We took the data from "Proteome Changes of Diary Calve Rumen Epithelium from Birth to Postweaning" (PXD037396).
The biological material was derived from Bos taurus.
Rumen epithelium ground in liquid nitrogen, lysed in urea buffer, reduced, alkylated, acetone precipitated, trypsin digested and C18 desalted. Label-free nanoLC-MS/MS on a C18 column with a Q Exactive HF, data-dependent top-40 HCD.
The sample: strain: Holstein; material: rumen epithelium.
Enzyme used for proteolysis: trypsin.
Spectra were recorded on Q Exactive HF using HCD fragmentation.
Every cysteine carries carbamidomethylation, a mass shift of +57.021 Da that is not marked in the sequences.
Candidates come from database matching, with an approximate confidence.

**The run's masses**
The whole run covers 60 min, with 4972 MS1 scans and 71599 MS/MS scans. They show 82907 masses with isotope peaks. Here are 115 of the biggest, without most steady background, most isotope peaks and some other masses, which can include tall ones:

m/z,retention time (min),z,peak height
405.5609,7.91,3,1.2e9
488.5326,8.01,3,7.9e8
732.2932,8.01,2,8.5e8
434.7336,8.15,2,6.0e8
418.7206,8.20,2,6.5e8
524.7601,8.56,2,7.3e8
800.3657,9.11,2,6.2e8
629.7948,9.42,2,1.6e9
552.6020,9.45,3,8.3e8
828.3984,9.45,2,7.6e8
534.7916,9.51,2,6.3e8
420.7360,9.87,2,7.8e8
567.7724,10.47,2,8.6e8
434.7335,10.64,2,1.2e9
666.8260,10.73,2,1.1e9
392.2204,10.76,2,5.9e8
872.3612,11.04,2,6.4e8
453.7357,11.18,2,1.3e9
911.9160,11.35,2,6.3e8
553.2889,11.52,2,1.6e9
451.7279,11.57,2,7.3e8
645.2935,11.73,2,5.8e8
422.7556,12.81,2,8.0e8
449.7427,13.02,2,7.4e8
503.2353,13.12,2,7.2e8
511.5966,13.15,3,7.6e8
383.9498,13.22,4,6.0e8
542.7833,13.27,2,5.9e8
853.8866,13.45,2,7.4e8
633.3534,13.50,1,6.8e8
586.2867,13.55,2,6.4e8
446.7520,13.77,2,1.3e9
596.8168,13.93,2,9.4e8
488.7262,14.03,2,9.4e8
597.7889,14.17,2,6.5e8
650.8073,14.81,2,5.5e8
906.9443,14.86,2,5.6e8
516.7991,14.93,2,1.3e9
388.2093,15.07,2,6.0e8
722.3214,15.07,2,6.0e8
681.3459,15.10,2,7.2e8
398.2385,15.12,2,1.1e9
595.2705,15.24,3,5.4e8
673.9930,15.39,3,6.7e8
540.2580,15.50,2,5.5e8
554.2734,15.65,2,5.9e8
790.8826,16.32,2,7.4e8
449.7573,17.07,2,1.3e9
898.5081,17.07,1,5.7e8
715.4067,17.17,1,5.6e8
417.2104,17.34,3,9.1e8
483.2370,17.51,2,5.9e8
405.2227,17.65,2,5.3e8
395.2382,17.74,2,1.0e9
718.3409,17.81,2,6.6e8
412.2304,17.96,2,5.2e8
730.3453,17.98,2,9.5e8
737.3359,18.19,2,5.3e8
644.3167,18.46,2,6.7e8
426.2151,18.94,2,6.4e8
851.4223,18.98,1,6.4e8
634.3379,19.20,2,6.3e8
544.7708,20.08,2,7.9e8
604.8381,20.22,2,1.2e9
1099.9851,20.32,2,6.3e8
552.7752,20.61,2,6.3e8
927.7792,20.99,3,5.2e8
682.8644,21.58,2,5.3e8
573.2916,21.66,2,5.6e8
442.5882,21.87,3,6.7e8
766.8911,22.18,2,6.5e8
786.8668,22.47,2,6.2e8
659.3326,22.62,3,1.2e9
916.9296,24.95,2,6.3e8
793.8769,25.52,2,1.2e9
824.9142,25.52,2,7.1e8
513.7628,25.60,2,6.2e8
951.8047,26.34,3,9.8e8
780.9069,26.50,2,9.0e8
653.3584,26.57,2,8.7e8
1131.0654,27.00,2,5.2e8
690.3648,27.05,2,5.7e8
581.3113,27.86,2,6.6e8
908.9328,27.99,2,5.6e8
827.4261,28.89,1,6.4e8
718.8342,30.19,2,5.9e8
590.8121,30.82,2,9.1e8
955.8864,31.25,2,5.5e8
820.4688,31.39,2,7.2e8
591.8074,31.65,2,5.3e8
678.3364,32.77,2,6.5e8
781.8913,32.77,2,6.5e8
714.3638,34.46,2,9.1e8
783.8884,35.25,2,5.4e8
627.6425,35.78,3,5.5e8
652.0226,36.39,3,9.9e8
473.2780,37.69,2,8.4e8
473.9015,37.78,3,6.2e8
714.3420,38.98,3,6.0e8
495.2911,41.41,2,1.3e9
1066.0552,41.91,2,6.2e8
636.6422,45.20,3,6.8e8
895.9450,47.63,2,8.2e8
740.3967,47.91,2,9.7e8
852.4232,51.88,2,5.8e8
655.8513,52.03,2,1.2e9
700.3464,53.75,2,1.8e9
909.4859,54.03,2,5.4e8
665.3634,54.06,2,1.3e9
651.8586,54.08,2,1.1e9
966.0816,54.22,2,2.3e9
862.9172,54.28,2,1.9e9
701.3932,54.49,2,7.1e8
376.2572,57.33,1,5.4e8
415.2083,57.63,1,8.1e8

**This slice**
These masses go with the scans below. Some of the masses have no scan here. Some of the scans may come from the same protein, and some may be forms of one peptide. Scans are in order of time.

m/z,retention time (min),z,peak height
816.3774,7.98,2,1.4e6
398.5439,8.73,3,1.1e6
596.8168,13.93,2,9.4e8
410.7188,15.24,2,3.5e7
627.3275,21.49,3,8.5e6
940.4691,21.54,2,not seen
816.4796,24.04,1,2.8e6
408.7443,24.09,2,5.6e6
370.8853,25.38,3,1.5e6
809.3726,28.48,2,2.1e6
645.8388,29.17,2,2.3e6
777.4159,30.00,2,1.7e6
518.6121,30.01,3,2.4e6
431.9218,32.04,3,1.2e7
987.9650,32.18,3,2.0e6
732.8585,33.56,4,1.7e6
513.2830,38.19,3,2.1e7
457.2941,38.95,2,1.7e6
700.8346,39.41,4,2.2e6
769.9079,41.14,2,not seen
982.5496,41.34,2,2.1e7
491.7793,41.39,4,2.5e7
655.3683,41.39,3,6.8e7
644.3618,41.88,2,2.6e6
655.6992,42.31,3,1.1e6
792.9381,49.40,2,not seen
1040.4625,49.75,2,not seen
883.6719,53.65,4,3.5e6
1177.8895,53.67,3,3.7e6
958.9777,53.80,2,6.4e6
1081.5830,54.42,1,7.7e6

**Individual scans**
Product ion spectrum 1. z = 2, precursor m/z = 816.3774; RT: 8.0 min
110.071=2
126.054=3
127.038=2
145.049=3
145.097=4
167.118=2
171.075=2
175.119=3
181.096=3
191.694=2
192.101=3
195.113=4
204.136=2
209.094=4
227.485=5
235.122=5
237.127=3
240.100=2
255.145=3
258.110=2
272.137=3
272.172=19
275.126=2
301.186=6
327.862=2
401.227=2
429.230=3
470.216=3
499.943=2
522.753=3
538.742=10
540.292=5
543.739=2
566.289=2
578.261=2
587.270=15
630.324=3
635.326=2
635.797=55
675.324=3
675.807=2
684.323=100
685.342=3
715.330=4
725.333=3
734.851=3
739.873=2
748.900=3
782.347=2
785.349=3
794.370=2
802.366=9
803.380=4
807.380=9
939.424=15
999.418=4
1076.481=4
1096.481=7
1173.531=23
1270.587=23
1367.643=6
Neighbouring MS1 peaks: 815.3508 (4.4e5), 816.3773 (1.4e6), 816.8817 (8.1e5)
Matched peaks: y1 (175.12), y2 (272.17), y6 (715.33), y7 (802.37), y8 (939.42), y8^2+ (470.22), y9 (1076.48), y9^2+ (538.74), y10 (1173.53), y10^2+ (587.27), y11 (1270.59), y11^2+ (635.80), y12 (1367.64), y12^2+ (684.32), y13^2+ (734.85), y2-NH3 (255.15), y7-NH3 (785.35), y10-H2O^2+ (578.26), y12-NH3^2+ (675.81), b6-H2O (675.32), p-H2O^2+ (807.38), int. PP-CO (167.12), int. PP (195.11), int. HH (275.13), imm(H) (110.07)
Proposed peptides:
1. YTPPPHHSGQEEPR	secure

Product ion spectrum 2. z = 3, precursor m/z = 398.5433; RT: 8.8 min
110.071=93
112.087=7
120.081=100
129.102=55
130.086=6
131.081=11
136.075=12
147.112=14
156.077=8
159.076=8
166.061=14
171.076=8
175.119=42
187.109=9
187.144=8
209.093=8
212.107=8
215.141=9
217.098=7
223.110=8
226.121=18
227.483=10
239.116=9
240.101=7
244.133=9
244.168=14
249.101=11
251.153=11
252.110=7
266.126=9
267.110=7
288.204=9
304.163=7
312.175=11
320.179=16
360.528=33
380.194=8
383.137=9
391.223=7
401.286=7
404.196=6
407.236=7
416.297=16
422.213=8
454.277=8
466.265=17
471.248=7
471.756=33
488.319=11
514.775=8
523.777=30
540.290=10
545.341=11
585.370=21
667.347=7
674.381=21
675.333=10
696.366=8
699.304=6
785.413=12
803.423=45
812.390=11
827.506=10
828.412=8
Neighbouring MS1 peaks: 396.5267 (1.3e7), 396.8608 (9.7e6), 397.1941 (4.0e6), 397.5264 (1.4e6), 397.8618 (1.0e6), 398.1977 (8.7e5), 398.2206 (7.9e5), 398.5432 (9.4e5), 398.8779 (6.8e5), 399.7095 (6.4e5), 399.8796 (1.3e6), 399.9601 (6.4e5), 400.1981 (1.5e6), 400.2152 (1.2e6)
Matched peaks: y1 (147.11), y3 (416.30), y4 (545.34), y5 (674.38), y6 (803.42), y7^2+ (466.27), y8^2+ (523.78), y1-H2O (129.10), y1-NH3 (130.09), y6-H2O (785.41), y8-H2O^2+ (514.78), b4-NH3^2+ (252.11), imm(R-NH3) (112.09), imm(F) (120.08)
Proposed peptides:
1. FDKEEEIRK	secure

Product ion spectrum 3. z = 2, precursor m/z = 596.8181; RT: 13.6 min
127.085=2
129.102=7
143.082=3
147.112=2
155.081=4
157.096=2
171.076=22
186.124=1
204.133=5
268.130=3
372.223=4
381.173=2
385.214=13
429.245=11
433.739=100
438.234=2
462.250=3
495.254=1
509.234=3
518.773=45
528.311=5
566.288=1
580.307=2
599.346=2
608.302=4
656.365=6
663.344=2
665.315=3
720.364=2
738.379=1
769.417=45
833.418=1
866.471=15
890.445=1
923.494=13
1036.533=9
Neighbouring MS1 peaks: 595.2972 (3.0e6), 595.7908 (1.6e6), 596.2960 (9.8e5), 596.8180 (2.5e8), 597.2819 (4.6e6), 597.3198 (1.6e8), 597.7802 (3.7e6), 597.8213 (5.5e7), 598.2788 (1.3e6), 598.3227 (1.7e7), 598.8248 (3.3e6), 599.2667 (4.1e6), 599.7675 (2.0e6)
Matched peaks: y1 (147.11), y2 (204.13), y4 (372.22), y11 (1036.53), y11^2+ (518.77), b2 (157.10), a2 (129.10), a3 (186.12), int. PQDPA (509.23)
Proposed peptides:
1. VGGLGPPQDPAGK	outside chance

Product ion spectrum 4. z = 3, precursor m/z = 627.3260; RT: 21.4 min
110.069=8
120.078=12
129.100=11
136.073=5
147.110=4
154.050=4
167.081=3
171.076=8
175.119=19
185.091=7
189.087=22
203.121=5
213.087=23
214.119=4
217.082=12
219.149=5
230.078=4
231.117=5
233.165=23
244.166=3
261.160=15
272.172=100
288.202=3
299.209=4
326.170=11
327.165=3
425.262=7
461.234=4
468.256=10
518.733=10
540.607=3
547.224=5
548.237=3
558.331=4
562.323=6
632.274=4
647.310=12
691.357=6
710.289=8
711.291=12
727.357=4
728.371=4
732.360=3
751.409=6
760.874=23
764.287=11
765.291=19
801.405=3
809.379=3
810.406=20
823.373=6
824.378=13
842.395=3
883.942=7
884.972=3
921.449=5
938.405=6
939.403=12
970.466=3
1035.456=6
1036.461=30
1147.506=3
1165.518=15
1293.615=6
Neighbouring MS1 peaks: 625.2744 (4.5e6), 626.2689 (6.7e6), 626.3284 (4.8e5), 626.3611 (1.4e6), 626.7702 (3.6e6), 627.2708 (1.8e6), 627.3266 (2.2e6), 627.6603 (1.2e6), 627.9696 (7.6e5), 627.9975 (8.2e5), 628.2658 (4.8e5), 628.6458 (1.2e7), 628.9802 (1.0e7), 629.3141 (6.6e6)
Matched peaks: y1 (175.12), y2 (288.20), y3 (425.26), y4 (562.32), y5 (691.36), y7 (921.45), y7^2+ (461.23), y8 (1036.46), y9 (1165.52), y10 (1293.62), y10^2+ (647.31), y12^2+ (732.36), y13^2+ (760.87), y14^2+ (810.41), y14^3+ (540.61), y15^2+ (883.94), b2 (261.16), y9-H2O (1147.51), y14-H2O^2+ (801.41), a2 (233.17), int. VGG (214.12), int. GIK (299.21), imm(H) (110.07), imm(F) (120.08)
Proposed peptides:
1. LFVGGIKEDTEEHHLR	uncertain
2. IFVGGIKEDTEEHHLR	uncertain

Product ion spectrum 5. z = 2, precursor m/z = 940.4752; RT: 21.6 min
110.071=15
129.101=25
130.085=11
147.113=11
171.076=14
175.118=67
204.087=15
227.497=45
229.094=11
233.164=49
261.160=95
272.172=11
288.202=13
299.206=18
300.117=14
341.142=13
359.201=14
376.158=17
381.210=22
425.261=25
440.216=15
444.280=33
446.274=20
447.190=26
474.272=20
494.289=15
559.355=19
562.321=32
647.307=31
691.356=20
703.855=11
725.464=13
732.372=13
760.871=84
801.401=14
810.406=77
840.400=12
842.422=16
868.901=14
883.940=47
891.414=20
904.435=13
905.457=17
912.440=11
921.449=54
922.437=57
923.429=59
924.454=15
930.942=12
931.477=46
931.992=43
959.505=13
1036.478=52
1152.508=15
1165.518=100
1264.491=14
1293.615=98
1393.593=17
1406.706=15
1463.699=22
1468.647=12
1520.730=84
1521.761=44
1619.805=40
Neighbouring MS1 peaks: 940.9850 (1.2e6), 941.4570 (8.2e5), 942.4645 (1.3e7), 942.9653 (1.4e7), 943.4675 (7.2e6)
Matched peaks: y1 (175.12), y2 (288.20), y3 (425.26), y4 (562.32), y5 (691.36), y7 (921.45), y8 (1036.48), y9 (1165.52), y10 (1293.62), y10^2+ (647.31), y11 (1406.71), y11^2+ (703.86), y12 (1463.70), y12^2+ (732.37), y13 (1520.73), y13^2+ (760.87), y14 (1619.81), y14^2+ (810.41), y15^2+ (883.94), b2 (261.16), b5 (474.27), b9 (959.51), y7-NH3 (904.44), y14-H2O^2+ (801.40), a2 (233.16), a5 (446.27), p-H2O^2+ (931.48), p-NH3^2+ (931.99), int. GIK (299.21), imm(H) (110.07)
Proposed peptides:
1. LFVGGIKEDTEEHHLR	uncertain
2. IFVGGIKEDTEEHHLR	uncertain

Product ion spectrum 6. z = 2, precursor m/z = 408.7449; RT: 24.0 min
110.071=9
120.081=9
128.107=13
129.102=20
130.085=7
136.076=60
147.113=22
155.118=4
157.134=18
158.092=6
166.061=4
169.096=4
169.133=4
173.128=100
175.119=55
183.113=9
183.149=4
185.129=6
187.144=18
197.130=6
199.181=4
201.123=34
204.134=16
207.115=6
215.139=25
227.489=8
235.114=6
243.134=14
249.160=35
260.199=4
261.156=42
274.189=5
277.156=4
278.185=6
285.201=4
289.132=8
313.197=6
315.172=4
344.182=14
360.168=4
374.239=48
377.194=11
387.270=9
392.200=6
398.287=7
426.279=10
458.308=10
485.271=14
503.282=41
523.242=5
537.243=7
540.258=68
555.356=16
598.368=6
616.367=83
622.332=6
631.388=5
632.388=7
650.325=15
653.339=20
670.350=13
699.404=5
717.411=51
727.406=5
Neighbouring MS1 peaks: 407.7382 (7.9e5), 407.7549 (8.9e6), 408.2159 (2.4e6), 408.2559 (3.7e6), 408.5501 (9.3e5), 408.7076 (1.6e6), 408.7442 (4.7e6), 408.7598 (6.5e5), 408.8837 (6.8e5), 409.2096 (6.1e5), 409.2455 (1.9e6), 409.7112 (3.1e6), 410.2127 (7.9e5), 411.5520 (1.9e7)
Matched peaks: y1 (147.11), y2 (204.13), y3 (261.16), y4 (374.24), y5 (503.28), y6 (616.37), y7 (717.41), b2 (201.12), y1-H2O (129.10), y1-NH3 (130.09), y5-H2O (485.27), y7-H2O (699.40), b2-H2O (183.11), a2 (173.13), int. TL-CO (187.14), int. TL-H2O (197.13), int. TL (215.14), int. LE (243.13), int. TLE (344.18)
Proposed peptides:
1. VTLELGGK	secure

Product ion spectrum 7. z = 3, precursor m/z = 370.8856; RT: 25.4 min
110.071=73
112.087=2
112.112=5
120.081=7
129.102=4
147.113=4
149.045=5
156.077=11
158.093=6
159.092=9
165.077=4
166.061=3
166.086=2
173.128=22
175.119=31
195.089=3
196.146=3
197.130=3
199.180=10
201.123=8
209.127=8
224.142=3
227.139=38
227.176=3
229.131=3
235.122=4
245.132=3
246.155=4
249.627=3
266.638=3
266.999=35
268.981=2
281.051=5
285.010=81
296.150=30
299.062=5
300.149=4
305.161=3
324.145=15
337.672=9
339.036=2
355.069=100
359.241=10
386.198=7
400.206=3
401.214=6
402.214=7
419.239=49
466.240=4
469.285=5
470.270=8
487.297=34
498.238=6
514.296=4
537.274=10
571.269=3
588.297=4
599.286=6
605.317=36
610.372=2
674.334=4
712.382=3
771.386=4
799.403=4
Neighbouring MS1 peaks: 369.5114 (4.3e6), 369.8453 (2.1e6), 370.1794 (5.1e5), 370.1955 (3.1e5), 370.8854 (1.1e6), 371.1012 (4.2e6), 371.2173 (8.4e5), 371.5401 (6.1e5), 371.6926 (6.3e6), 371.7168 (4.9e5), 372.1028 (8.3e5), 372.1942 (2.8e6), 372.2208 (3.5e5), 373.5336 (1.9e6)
Matched peaks: y1 (175.12), y2 (246.16), y4 (466.24), y5 (537.27), y6 (674.33), y6^2+ (337.67), y7 (771.39), y7^2+ (386.20), b2 (227.18), y1-NH3 (158.09), y2-NH3 (229.13), a2 (199.18), int. LPHA (419.24), imm(H) (110.07), imm(R-NH3) (112.09)
Proposed peptides:
1. LLLPHAGYAR	secure

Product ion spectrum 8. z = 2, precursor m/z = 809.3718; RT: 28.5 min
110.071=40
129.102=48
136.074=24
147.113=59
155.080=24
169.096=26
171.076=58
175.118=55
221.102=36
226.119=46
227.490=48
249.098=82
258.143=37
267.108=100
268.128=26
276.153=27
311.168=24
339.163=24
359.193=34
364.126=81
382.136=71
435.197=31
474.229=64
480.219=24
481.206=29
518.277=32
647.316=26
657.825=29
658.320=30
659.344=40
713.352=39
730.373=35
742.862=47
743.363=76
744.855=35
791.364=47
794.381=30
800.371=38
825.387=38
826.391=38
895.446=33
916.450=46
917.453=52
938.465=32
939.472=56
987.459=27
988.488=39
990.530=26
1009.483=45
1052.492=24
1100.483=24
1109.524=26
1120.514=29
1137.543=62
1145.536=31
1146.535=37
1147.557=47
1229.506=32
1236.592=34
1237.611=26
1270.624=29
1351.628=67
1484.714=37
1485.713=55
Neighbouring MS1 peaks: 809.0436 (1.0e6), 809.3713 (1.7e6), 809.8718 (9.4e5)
Matched peaks: y1 (147.11), y2 (276.15), y4 (518.28), y5 (647.32), y6 (794.38), y7 (895.45), y8 (1009.48), y9 (1137.54), y10 (1236.59), y11 (1351.63), y12^2+ (744.86), b2 (267.11), b3 (382.14), b4 (481.21), b9 (1100.48), b10 (1229.51), y1-H2O (129.10), y2-H2O (258.14), y9-NH3 (1120.51), b2-H2O (249.10), b3-H2O (364.13), p-H2O^2+ (800.37), int. HDVQ (480.22), imm(H) (110.07)
Proposed peptides:
1. EHDVQNTFEEIEK	secure

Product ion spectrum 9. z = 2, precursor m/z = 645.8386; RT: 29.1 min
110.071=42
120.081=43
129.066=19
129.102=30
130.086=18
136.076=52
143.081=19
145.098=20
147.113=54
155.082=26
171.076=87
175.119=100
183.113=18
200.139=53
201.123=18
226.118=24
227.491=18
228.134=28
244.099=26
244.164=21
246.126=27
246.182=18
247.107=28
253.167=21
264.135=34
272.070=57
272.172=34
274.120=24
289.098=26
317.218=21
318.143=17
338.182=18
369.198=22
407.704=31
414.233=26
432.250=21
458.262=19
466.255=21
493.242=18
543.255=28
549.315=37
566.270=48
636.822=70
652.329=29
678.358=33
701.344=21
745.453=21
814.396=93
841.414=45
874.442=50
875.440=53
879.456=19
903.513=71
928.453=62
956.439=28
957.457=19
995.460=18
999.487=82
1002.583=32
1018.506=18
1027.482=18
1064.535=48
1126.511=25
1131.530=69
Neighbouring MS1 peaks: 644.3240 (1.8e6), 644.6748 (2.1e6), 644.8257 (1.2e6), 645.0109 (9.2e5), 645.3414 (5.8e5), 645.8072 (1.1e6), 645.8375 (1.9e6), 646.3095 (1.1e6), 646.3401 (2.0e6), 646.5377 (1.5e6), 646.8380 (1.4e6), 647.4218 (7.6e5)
Matched peaks: y1 (147.11), y2 (246.18), y3 (317.22), y4 (432.25), y7 (745.45), y9 (903.51), y10 (1002.58), b2 (289.10), y1-H2O (129.10), y1-NH3 (130.09), y4-H2O (414.23), b2-NH3 (272.07), b8-H2O (841.41), b9-H2O (956.44), b10-H2O (1027.48)
Proposed peptides:
1. QCVGTVTLDAVK	secure

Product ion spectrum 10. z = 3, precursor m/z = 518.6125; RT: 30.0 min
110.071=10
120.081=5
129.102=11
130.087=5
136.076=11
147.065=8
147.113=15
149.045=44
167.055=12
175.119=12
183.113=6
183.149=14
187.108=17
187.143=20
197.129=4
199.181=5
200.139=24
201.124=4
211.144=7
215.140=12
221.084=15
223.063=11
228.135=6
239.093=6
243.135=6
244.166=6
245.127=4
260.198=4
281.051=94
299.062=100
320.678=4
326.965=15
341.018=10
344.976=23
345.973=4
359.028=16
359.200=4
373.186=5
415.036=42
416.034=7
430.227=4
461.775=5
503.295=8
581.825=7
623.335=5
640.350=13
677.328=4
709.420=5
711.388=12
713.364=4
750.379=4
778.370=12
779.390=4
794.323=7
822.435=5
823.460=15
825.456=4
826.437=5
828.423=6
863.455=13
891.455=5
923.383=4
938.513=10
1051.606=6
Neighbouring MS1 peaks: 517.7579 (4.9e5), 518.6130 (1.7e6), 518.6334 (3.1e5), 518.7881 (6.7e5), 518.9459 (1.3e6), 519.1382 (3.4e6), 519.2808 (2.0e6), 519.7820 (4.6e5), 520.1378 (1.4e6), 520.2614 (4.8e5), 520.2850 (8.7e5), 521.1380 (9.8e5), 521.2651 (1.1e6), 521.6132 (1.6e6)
Matched peaks: y1 (175.12), y4 (503.30), y5 (640.35), y5^2+ (320.68), y6 (711.39), y8 (938.51), y9 (1051.61), b2 (228.14), y5-NH3 (623.34), y10-NH3^2+ (581.83), a2 (200.14), imm(H) (110.07)
Proposed peptides:
1. NLM[Oxidation]QLNLAHNTLR	probable

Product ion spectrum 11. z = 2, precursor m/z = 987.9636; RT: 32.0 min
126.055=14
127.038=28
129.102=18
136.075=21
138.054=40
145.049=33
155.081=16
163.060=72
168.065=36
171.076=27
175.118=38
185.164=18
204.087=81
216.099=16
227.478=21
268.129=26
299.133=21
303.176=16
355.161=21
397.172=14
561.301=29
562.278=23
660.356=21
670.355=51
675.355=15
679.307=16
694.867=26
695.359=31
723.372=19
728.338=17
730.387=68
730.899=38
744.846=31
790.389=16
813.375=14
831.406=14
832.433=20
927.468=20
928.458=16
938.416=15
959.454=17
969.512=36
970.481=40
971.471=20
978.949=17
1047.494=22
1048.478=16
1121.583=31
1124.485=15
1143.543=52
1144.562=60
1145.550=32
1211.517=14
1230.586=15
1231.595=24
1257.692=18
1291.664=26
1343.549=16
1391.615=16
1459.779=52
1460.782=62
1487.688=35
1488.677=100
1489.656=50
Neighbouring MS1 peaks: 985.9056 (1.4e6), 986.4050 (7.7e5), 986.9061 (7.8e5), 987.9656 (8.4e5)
Matched peaks: y1 (175.12), y3 (303.18), y5 (562.28), y6 (675.36), y7 (790.39), y11 (1143.54), y12 (1230.59), y14 (1487.69), y9-H2O (971.47), a2 (185.16), y12 isotope (1231.60)
Proposed peptides:
1. VLDGTPCSPGAQDLCVAGR selected as M+2	probable

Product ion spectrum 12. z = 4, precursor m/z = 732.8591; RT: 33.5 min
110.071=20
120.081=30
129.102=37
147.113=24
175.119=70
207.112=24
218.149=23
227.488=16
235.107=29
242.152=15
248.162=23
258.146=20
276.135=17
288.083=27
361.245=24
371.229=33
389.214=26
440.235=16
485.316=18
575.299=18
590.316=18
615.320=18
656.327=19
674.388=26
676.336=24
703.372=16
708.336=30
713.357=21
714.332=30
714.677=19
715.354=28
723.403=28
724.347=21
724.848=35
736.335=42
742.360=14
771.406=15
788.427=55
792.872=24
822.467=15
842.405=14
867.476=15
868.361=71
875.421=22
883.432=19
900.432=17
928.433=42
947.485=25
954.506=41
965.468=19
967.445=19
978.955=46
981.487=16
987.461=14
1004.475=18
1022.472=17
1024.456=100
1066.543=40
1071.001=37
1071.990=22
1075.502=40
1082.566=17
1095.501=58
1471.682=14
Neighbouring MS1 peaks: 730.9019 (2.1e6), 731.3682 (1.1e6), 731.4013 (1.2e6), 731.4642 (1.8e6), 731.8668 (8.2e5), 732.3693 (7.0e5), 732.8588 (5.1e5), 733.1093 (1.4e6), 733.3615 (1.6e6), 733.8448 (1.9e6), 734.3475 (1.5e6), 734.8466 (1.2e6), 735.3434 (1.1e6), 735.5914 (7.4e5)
Matched peaks: y1 (175.12), y3 (389.21), y6 (703.37), y8 (875.42), y9 (1004.48), y10 (1075.50), y12^2+ (656.33), y13^2+ (736.34), y14^2+ (792.87), y15^2+ (842.41), y17^2+ (928.43), y18^2+ (978.96), y19^2+ (1022.47), y20^2+ (1071.00), y20^3+ (714.33), y25^3+ (900.43), b6 (674.39), b7 (788.43), b7-NH3 (771.41), b8-H2O (867.48), b9-H2O (954.51), imm(H) (110.07), imm(F) (120.08)
Proposed peptides:
1. KTFPTVNPSTGDVICHVAEGDKADVDR	secure

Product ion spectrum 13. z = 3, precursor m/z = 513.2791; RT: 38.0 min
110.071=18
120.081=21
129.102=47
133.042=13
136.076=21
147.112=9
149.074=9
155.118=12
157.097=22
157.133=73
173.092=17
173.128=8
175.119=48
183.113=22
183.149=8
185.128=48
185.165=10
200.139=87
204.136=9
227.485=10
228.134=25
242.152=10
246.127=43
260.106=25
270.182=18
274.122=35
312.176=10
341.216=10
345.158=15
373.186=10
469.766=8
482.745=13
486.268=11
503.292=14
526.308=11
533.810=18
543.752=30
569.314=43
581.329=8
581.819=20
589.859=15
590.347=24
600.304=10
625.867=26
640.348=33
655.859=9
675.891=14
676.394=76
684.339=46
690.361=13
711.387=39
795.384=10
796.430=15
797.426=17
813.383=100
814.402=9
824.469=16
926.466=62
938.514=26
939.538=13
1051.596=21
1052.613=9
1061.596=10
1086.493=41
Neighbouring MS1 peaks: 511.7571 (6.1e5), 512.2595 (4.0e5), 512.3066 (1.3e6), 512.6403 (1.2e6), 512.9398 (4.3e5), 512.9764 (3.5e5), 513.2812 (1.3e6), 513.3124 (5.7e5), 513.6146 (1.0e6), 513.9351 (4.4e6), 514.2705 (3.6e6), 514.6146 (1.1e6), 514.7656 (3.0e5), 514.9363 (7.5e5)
Compared with scan 10, this peptide measures about 16.00 Da lighter. Recurring here: that scan's b2, y1, y4, y5, y6, y8 and y9.
Matched peaks: y1 (175.12), y4 (503.29), y5 (640.35), y6 (711.39), y7 (824.47), y8 (938.51), y8^2+ (469.77), y9 (1051.60), y9^2+ (526.31), y11^2+ (655.86), b2 (228.13), y4-NH3 (486.27), y10-H2O^2+ (581.33), y10-NH3^2+ (581.82), a2 (200.14), imm(H) (110.07)
Proposed peptides:
1. NLMQLNLAHNTLR	secure
Probably mixed in: GVIALCIEDGSIHR [z=3] - b2 (157.10), b3 (270.18), y2 (312.18), b4 (341.22), y5 (569.31), y6 (684.34), y7 (813.38), y8 (926.47), y9 (1086.49)

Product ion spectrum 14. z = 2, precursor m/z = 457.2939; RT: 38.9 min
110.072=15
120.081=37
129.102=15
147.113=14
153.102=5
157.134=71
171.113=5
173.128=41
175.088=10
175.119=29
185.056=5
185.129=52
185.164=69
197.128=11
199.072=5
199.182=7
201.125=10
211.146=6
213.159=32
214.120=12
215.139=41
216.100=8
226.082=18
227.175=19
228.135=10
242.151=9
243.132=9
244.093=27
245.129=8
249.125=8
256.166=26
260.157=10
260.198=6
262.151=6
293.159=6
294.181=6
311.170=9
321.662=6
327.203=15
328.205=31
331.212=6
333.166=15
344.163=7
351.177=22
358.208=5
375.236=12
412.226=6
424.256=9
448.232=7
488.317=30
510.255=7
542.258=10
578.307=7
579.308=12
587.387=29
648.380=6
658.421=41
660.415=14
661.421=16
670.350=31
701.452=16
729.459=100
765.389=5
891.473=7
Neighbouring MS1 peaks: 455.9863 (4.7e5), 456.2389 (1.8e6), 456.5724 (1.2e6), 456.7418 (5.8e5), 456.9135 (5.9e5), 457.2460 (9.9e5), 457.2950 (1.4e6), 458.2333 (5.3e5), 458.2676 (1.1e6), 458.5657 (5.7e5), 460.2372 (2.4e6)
Matched peaks: y1 (175.12), y2 (262.15), y3 (375.24), y4 (488.32), y5 (587.39), y6 (658.42), y7 (729.46), b2 (185.13), b3 (256.17), b4 (327.20), y3-NH3 (358.21), a2 (157.13), int. AAV (242.15)
Proposed peptides:
1. ALAAVLLSR	secure

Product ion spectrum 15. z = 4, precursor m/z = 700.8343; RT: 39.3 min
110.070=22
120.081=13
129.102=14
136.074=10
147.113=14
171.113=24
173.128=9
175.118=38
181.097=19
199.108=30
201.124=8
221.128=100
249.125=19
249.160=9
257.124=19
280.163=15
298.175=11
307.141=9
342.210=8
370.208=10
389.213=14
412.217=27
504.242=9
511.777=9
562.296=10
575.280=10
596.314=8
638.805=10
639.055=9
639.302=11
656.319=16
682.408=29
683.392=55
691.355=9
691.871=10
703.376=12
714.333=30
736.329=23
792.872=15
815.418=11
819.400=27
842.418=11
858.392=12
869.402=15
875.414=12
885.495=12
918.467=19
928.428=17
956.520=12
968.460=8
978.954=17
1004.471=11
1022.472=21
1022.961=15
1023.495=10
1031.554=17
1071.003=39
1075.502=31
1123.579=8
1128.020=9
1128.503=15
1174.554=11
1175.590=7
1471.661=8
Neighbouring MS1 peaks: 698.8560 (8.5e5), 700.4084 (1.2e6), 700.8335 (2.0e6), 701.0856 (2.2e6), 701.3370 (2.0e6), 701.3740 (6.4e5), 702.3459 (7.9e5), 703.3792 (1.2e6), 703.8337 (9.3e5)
Relative to scan 12, the neutral mass is about 128.10 Da lighter. The peaks in common include scan 12's y13^2+, y14^2+, y15^2+, y17^2+, y18^2+, y19^2+, y20^2+ and y20^3+.
Matched peaks: y1 (175.12), y3 (389.21), y4 (504.24), y5 (575.28), y6 (703.38), y8 (875.41), y9 (1004.47), y10 (1075.50), y11 (1174.55), y12^2+ (656.32), y13 (1471.66), y13^2+ (736.33), y14^2+ (792.87), y15^2+ (842.42), y17^2+ (928.43), y18^2+ (978.95), y19^2+ (1022.47), y20^2+ (1071.00), y20^3+ (714.33), y21^2+ (1128.02), y24^4+ (638.81), b2 (249.13), y8-NH3 (858.39), a2 (221.13), int. VA (171.11), int. TV-CO (173.13), int. PT-H2O (181.10), int. PT (199.11), int. TV (201.12), int. PTV-H2O (280.16), int. PTV (298.18), int. PTVN (412.22), imm(H) (110.07), imm(F) (120.08), y24^4+ isotope (639.06), y24^4+ 2nd isotope (639.30)
Proposed peptides:
1. TFPTVNPSTGDVICHVAEGDKADVDR	secure

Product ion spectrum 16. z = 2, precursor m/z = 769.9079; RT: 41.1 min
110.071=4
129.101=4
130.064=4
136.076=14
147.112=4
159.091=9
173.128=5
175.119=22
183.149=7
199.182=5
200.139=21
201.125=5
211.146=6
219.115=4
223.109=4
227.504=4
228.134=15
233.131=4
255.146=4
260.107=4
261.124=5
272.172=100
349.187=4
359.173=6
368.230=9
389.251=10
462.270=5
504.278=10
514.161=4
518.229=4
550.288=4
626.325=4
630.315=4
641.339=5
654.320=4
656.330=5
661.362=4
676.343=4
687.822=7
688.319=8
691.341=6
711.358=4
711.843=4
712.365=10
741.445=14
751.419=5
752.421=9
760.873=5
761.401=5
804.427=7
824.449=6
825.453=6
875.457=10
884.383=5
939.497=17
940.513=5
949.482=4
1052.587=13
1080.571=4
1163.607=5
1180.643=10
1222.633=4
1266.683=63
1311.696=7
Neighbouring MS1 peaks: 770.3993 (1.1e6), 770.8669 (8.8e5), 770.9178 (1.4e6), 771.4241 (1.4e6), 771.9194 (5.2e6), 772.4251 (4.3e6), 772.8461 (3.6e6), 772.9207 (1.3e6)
Compared with scan 13, this peptide measures about 0.99 Da heavier. Recurring here: scan 13's b2 and y1. Moved by the same mass: scan 13's y4 to 504.28, y5 to 641.34, y6 to 712.37, y7 to 825.45, y8 to 939.50.
Matched peaks: y1 (175.12), y3 (389.25), y4 (504.28), y5 (641.34), y6 (712.37), y7 (825.45), y8 (939.50), y9 (1052.59), y10 (1180.64), y11 (1311.70), b2 (228.13), b3 (359.17), y10-NH3 (1163.61), a2 (200.14), p-NH3^2+ (761.40), imm(H) (110.07)
Proposed peptides:
1. NLMQLNLAHN[Deamidated]TLR	secure

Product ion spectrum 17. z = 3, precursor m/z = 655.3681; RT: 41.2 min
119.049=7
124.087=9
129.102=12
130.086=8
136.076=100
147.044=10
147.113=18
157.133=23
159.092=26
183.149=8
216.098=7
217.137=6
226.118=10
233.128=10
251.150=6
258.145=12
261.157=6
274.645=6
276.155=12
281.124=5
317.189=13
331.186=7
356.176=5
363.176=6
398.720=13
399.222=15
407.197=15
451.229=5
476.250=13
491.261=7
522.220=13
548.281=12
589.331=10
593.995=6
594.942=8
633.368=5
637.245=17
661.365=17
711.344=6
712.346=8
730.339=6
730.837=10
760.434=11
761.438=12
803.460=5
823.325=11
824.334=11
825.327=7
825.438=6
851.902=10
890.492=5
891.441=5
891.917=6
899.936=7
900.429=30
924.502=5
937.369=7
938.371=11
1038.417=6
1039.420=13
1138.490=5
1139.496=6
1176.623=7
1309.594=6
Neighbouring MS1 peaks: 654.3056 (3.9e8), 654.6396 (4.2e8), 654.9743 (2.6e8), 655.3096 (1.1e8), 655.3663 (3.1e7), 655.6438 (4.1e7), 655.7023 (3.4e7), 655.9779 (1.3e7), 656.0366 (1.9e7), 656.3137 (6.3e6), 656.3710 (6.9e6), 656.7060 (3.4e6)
Matched peaks: y1 (147.11), y2 (261.16), y4 (476.25), y5 (589.33), y7 (803.46), y10 (1176.62), y15^2+ (890.49), y15^3+ (594.00), y1-H2O (129.10), y1-NH3 (130.09), a2 (157.13)
Proposed peptides:
1. ALPQHLKPFETLLSQNK	probable

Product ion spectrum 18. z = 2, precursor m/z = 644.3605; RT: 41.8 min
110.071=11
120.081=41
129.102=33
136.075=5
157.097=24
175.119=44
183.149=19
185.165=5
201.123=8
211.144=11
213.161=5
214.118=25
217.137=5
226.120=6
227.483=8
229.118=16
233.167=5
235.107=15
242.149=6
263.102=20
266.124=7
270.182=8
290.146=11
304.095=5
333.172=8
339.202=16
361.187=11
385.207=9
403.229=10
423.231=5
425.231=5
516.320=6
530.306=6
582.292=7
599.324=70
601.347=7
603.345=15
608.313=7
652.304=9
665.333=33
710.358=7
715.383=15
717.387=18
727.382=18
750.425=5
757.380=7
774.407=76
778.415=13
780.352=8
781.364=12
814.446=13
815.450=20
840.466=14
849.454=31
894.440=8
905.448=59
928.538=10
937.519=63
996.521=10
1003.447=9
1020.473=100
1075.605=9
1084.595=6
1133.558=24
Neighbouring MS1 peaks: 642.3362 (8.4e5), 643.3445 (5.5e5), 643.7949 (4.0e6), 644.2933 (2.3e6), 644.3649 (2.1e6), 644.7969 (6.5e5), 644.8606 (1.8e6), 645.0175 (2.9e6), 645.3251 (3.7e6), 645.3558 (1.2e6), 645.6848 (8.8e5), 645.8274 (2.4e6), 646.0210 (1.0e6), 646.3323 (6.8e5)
Matched peaks: y1 (175.12), y5 (530.31), y7 (715.38), y8 (814.45), b2 (214.12), b3 (361.19), imm(F) (120.08)
Proposed peptides:
1. VNFLVNAAGINR	probable
Probably mixed in: HQTLQGLAFPLQPQAQR [z=3] - b2 (266.12), y5 (599.32), b5 (608.31), b6 (665.33), y6 (727.38), b7 (778.42), y7 (840.47), b8 (849.45), y8 (937.52), b9 (996.52), y9 (1084.60)

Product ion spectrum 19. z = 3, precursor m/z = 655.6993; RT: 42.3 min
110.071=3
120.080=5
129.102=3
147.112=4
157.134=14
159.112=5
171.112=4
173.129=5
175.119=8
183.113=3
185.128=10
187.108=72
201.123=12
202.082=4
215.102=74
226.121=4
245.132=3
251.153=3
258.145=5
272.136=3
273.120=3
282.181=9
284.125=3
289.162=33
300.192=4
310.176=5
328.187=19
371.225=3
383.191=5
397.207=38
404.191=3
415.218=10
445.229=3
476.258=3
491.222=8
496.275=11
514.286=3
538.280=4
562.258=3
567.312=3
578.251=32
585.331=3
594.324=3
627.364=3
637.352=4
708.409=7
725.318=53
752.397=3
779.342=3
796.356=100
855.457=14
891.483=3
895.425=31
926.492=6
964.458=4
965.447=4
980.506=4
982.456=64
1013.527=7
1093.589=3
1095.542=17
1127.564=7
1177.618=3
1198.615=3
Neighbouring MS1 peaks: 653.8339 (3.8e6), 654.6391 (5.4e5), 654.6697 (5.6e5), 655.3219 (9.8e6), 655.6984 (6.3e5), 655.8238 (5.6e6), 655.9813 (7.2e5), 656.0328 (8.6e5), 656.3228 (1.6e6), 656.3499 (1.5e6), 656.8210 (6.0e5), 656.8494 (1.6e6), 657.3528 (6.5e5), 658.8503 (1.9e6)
Matched peaks: no assignments
Proposed peptides: none found

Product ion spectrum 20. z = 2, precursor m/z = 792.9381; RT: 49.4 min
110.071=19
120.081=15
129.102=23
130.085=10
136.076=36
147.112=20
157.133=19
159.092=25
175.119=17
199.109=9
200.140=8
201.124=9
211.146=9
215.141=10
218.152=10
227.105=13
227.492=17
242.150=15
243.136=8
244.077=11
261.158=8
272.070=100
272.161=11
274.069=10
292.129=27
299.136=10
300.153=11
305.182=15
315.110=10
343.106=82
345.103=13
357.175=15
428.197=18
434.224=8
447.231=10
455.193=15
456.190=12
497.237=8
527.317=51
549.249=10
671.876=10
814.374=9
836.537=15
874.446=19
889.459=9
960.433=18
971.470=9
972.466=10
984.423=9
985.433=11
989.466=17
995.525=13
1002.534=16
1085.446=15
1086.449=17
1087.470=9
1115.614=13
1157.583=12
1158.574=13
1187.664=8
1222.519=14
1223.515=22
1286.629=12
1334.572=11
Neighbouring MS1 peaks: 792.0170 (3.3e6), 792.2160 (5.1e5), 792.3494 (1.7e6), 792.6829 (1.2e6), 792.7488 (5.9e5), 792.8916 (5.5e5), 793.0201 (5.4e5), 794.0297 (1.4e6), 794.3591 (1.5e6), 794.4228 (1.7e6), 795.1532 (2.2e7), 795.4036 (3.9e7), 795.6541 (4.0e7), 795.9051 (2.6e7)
Matched peaks: y1 (147.11), y2 (261.16), y7 (889.46), y8 (1002.53), y9 (1115.61), y11^2+ (671.88), b2 (243.14), b3 (357.18), b10 (1187.66), y1-H2O (129.10), y1-NH3 (130.09), a2 (215.14), imm(H) (110.07)
Proposed peptides:
1. LENLLLLDLQHNK with a sodium ion in place of a proton (+21.982 Da) (unlocalised)	uncertain

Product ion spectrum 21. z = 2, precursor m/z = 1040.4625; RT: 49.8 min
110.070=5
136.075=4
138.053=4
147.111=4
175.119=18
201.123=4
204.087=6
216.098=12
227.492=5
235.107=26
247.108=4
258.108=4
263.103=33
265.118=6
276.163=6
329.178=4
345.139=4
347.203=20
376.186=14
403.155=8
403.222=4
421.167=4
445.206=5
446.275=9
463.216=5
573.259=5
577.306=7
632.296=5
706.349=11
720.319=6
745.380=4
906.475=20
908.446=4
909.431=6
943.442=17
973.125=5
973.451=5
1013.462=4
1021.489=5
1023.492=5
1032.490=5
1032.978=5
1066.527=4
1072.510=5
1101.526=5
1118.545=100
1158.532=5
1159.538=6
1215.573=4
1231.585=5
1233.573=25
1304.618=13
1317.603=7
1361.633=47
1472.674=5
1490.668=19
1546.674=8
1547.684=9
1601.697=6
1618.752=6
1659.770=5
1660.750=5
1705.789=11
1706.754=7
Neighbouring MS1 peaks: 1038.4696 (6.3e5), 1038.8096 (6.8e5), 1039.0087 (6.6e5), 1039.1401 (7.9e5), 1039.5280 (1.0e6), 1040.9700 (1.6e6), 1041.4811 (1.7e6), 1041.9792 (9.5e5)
Matched peaks: no assignments
Proposed peptides: no reliable match

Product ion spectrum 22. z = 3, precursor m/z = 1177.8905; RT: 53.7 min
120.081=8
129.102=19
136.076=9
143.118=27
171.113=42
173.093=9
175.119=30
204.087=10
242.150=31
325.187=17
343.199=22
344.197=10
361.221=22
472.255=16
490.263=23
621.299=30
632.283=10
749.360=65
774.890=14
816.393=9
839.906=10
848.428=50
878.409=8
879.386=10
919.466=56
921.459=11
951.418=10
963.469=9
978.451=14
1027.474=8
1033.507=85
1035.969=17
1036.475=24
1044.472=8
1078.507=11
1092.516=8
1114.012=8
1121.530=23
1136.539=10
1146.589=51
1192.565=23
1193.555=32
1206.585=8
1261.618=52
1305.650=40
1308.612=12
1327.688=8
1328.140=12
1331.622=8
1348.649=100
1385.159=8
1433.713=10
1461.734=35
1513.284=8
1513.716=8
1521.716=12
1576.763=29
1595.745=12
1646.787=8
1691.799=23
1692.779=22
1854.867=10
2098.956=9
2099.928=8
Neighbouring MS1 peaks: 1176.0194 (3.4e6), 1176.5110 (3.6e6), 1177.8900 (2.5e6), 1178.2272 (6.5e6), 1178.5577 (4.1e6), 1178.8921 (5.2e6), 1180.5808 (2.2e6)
Matched peaks: y1 (175.12), y3 (361.22), y5 (621.30), y6 (749.36), y7 (848.43), y8 (919.47), y9 (1033.51), y10 (1146.59), y11 (1261.62), y12 (1348.65), y13 (1461.73), y14 (1576.76), y15 (1691.80), y16 (1854.87), y19^2+ (1114.01), y24^2+ (1385.16), b2 (171.11), b3 (242.15), b4 (343.20), b5 (490.26), b8 (878.41), b10 (1121.53), b11 (1192.57), b12 (1305.65), b14^2+ (774.89), b17^2+ (978.45), b18^2+ (1035.97), b19^2+ (1092.52), b21^2+ (1193.56), b27^2+ (1521.72), y3-NH3 (344.20), y12-NH3 (1331.62), b4-H2O (325.19), b5-H2O (472.26), b6-H2O (632.28), a2 (143.12), int. AT (173.09), imm(F) (120.08), imm(Y) (136.08), b18^2+ isotope (1036.48)
Proposed peptides:
1. GLATFCLDKDALKDEYDDLSDLNAVQMESVR	secure

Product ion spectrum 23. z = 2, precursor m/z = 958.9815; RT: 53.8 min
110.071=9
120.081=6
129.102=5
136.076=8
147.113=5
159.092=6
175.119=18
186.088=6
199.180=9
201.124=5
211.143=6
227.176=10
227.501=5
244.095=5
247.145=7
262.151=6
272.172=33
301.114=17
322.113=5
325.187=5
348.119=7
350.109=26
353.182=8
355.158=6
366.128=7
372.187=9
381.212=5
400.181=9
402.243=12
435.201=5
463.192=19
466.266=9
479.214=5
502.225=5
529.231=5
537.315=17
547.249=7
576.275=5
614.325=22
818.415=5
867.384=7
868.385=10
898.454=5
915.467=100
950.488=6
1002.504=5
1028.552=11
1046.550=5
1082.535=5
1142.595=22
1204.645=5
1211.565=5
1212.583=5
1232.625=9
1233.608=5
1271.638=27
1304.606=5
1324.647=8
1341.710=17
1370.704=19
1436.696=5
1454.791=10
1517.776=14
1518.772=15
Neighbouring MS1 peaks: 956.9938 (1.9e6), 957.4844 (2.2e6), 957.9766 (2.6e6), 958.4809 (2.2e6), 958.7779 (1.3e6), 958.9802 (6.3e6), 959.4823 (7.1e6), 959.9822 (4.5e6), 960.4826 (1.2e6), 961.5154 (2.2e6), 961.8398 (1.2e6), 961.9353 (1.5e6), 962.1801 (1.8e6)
Matched peaks: y1 (175.12), y3 (402.24), y5 (614.33), y7 (818.42), y8 (915.47), y9 (1028.55), y10 (1142.60), y11 (1271.64), y12 (1370.70), y13 (1517.78), b3 (186.09), b4 (301.11), b5 (400.18), b6 (547.25), a5 (372.19), int. LP (211.14), int. EN (244.10), int. VF (247.15), int. NLP (325.19), imm(F) (120.08), y13 isotope (1518.77)
Proposed peptides:
1. GGADVFVENLPGFPDNIR	secure

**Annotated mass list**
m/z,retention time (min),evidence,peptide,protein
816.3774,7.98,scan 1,YTPPPHHSGQEEPR,NDUFS5
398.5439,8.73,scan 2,FDKEEEIRK,GCN1
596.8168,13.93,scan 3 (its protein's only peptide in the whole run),VGGLGPPQDPAGK (only a guess),"ICE1, if the peptide is right (rests on one peptide)"
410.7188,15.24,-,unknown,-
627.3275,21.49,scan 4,LFVGGIKEDTEEHHLR (I or L uncertain),HNRNPA2B1 (or a close relative)
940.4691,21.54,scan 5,LFVGGIKEDTEEHHLR (I or L uncertain),HNRNPA2B1 (or a close relative)
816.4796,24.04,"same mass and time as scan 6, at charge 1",VTLELGGK,ALDH2 (or a close relative)
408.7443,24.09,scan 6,VTLELGGK,ALDH2 (or a close relative)
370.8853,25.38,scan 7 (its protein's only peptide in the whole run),LLLPHAGYAR,ADAMTSL5 (rests on one peptide)
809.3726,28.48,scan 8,EHDVQNTFEEIEK,CBR4
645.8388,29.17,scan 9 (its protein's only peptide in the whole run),QCVGTVTLDAVK,CATHL6 (rests on one peptide)
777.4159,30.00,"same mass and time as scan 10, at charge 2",NLM[Oxidation]QLNLAHNTLR,PRELP
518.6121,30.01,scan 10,NLM[Oxidation]QLNLAHNTLR,PRELP
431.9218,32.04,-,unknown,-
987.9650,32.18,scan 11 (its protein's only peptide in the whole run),VLDGTPCSPGAQDLCVAGR selected as M+2,ADAMTSL5 (rests on one peptide)
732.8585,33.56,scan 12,KTFPTVNPSTGDVICHVAEGDKADVDR,ALDH2
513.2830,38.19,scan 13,NLMQLNLAHNTLR,PRELP
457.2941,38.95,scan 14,ALAAVLLSR,GCN1
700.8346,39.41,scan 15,TFPTVNPSTGDVICHVAEGDKADVDR,ALDH2
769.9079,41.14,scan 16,NLMQLNLAHN[Deamidated]TLR,PRELP
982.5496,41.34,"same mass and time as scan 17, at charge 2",ALPQHLKPFETLLSQNK,GSTP1
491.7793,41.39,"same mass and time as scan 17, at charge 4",ALPQHLKPFETLLSQNK,GSTP1
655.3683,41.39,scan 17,ALPQHLKPFETLLSQNK,GSTP1
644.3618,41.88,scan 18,VNFLVNAAGINR,CBR4
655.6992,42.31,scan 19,unknown,-
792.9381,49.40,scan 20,"LENLLLLDLQHNK and a sodium ion in place of a proton (+21.982 Da), position not fixed by the fragments (only a guess)","PRELP, if the peptide is right"
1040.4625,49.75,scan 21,unknown,-
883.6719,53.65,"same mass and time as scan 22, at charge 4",GLATFCLDKDALKDEYDDLSDLNAVQMESVR,PGRMC2
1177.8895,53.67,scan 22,GLATFCLDKDALKDEYDDLSDLNAVQMESVR,PGRMC2
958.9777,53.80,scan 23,GGADVFVENLPGFPDNIR,APMAP
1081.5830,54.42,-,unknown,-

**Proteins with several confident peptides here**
- Scans 2 and 14: 2 peptides of Stalled ribosome sensor GCN1 (GCN1, A0A3Q1N191). These scans cover residues 582-590 and 1149-1157 of its 2685 residues.
- Scans 6, 12 and 15: 3 peptides of Aldehyde dehydrogenase, mitochondrial (ALDH2, P20000). These scans cover residues 55-81 and 285-292 of its 520 residues. 1 of the peptides could also come from a close relative.
- Scans 7 and 11: 2 peptides of ADAMTS like 5 (ADAMTSL5, A0AAA9S667). These scans cover residues 153-171 and 503-512 of its 531 residues.
- Scans 8 and 18: 2 peptides of 3-oxoacyl-[acyl-carrier-protein] reductase (CBR4, A4IFA7). These scans cover residues 60-72 and 77-88 of its 237 residues.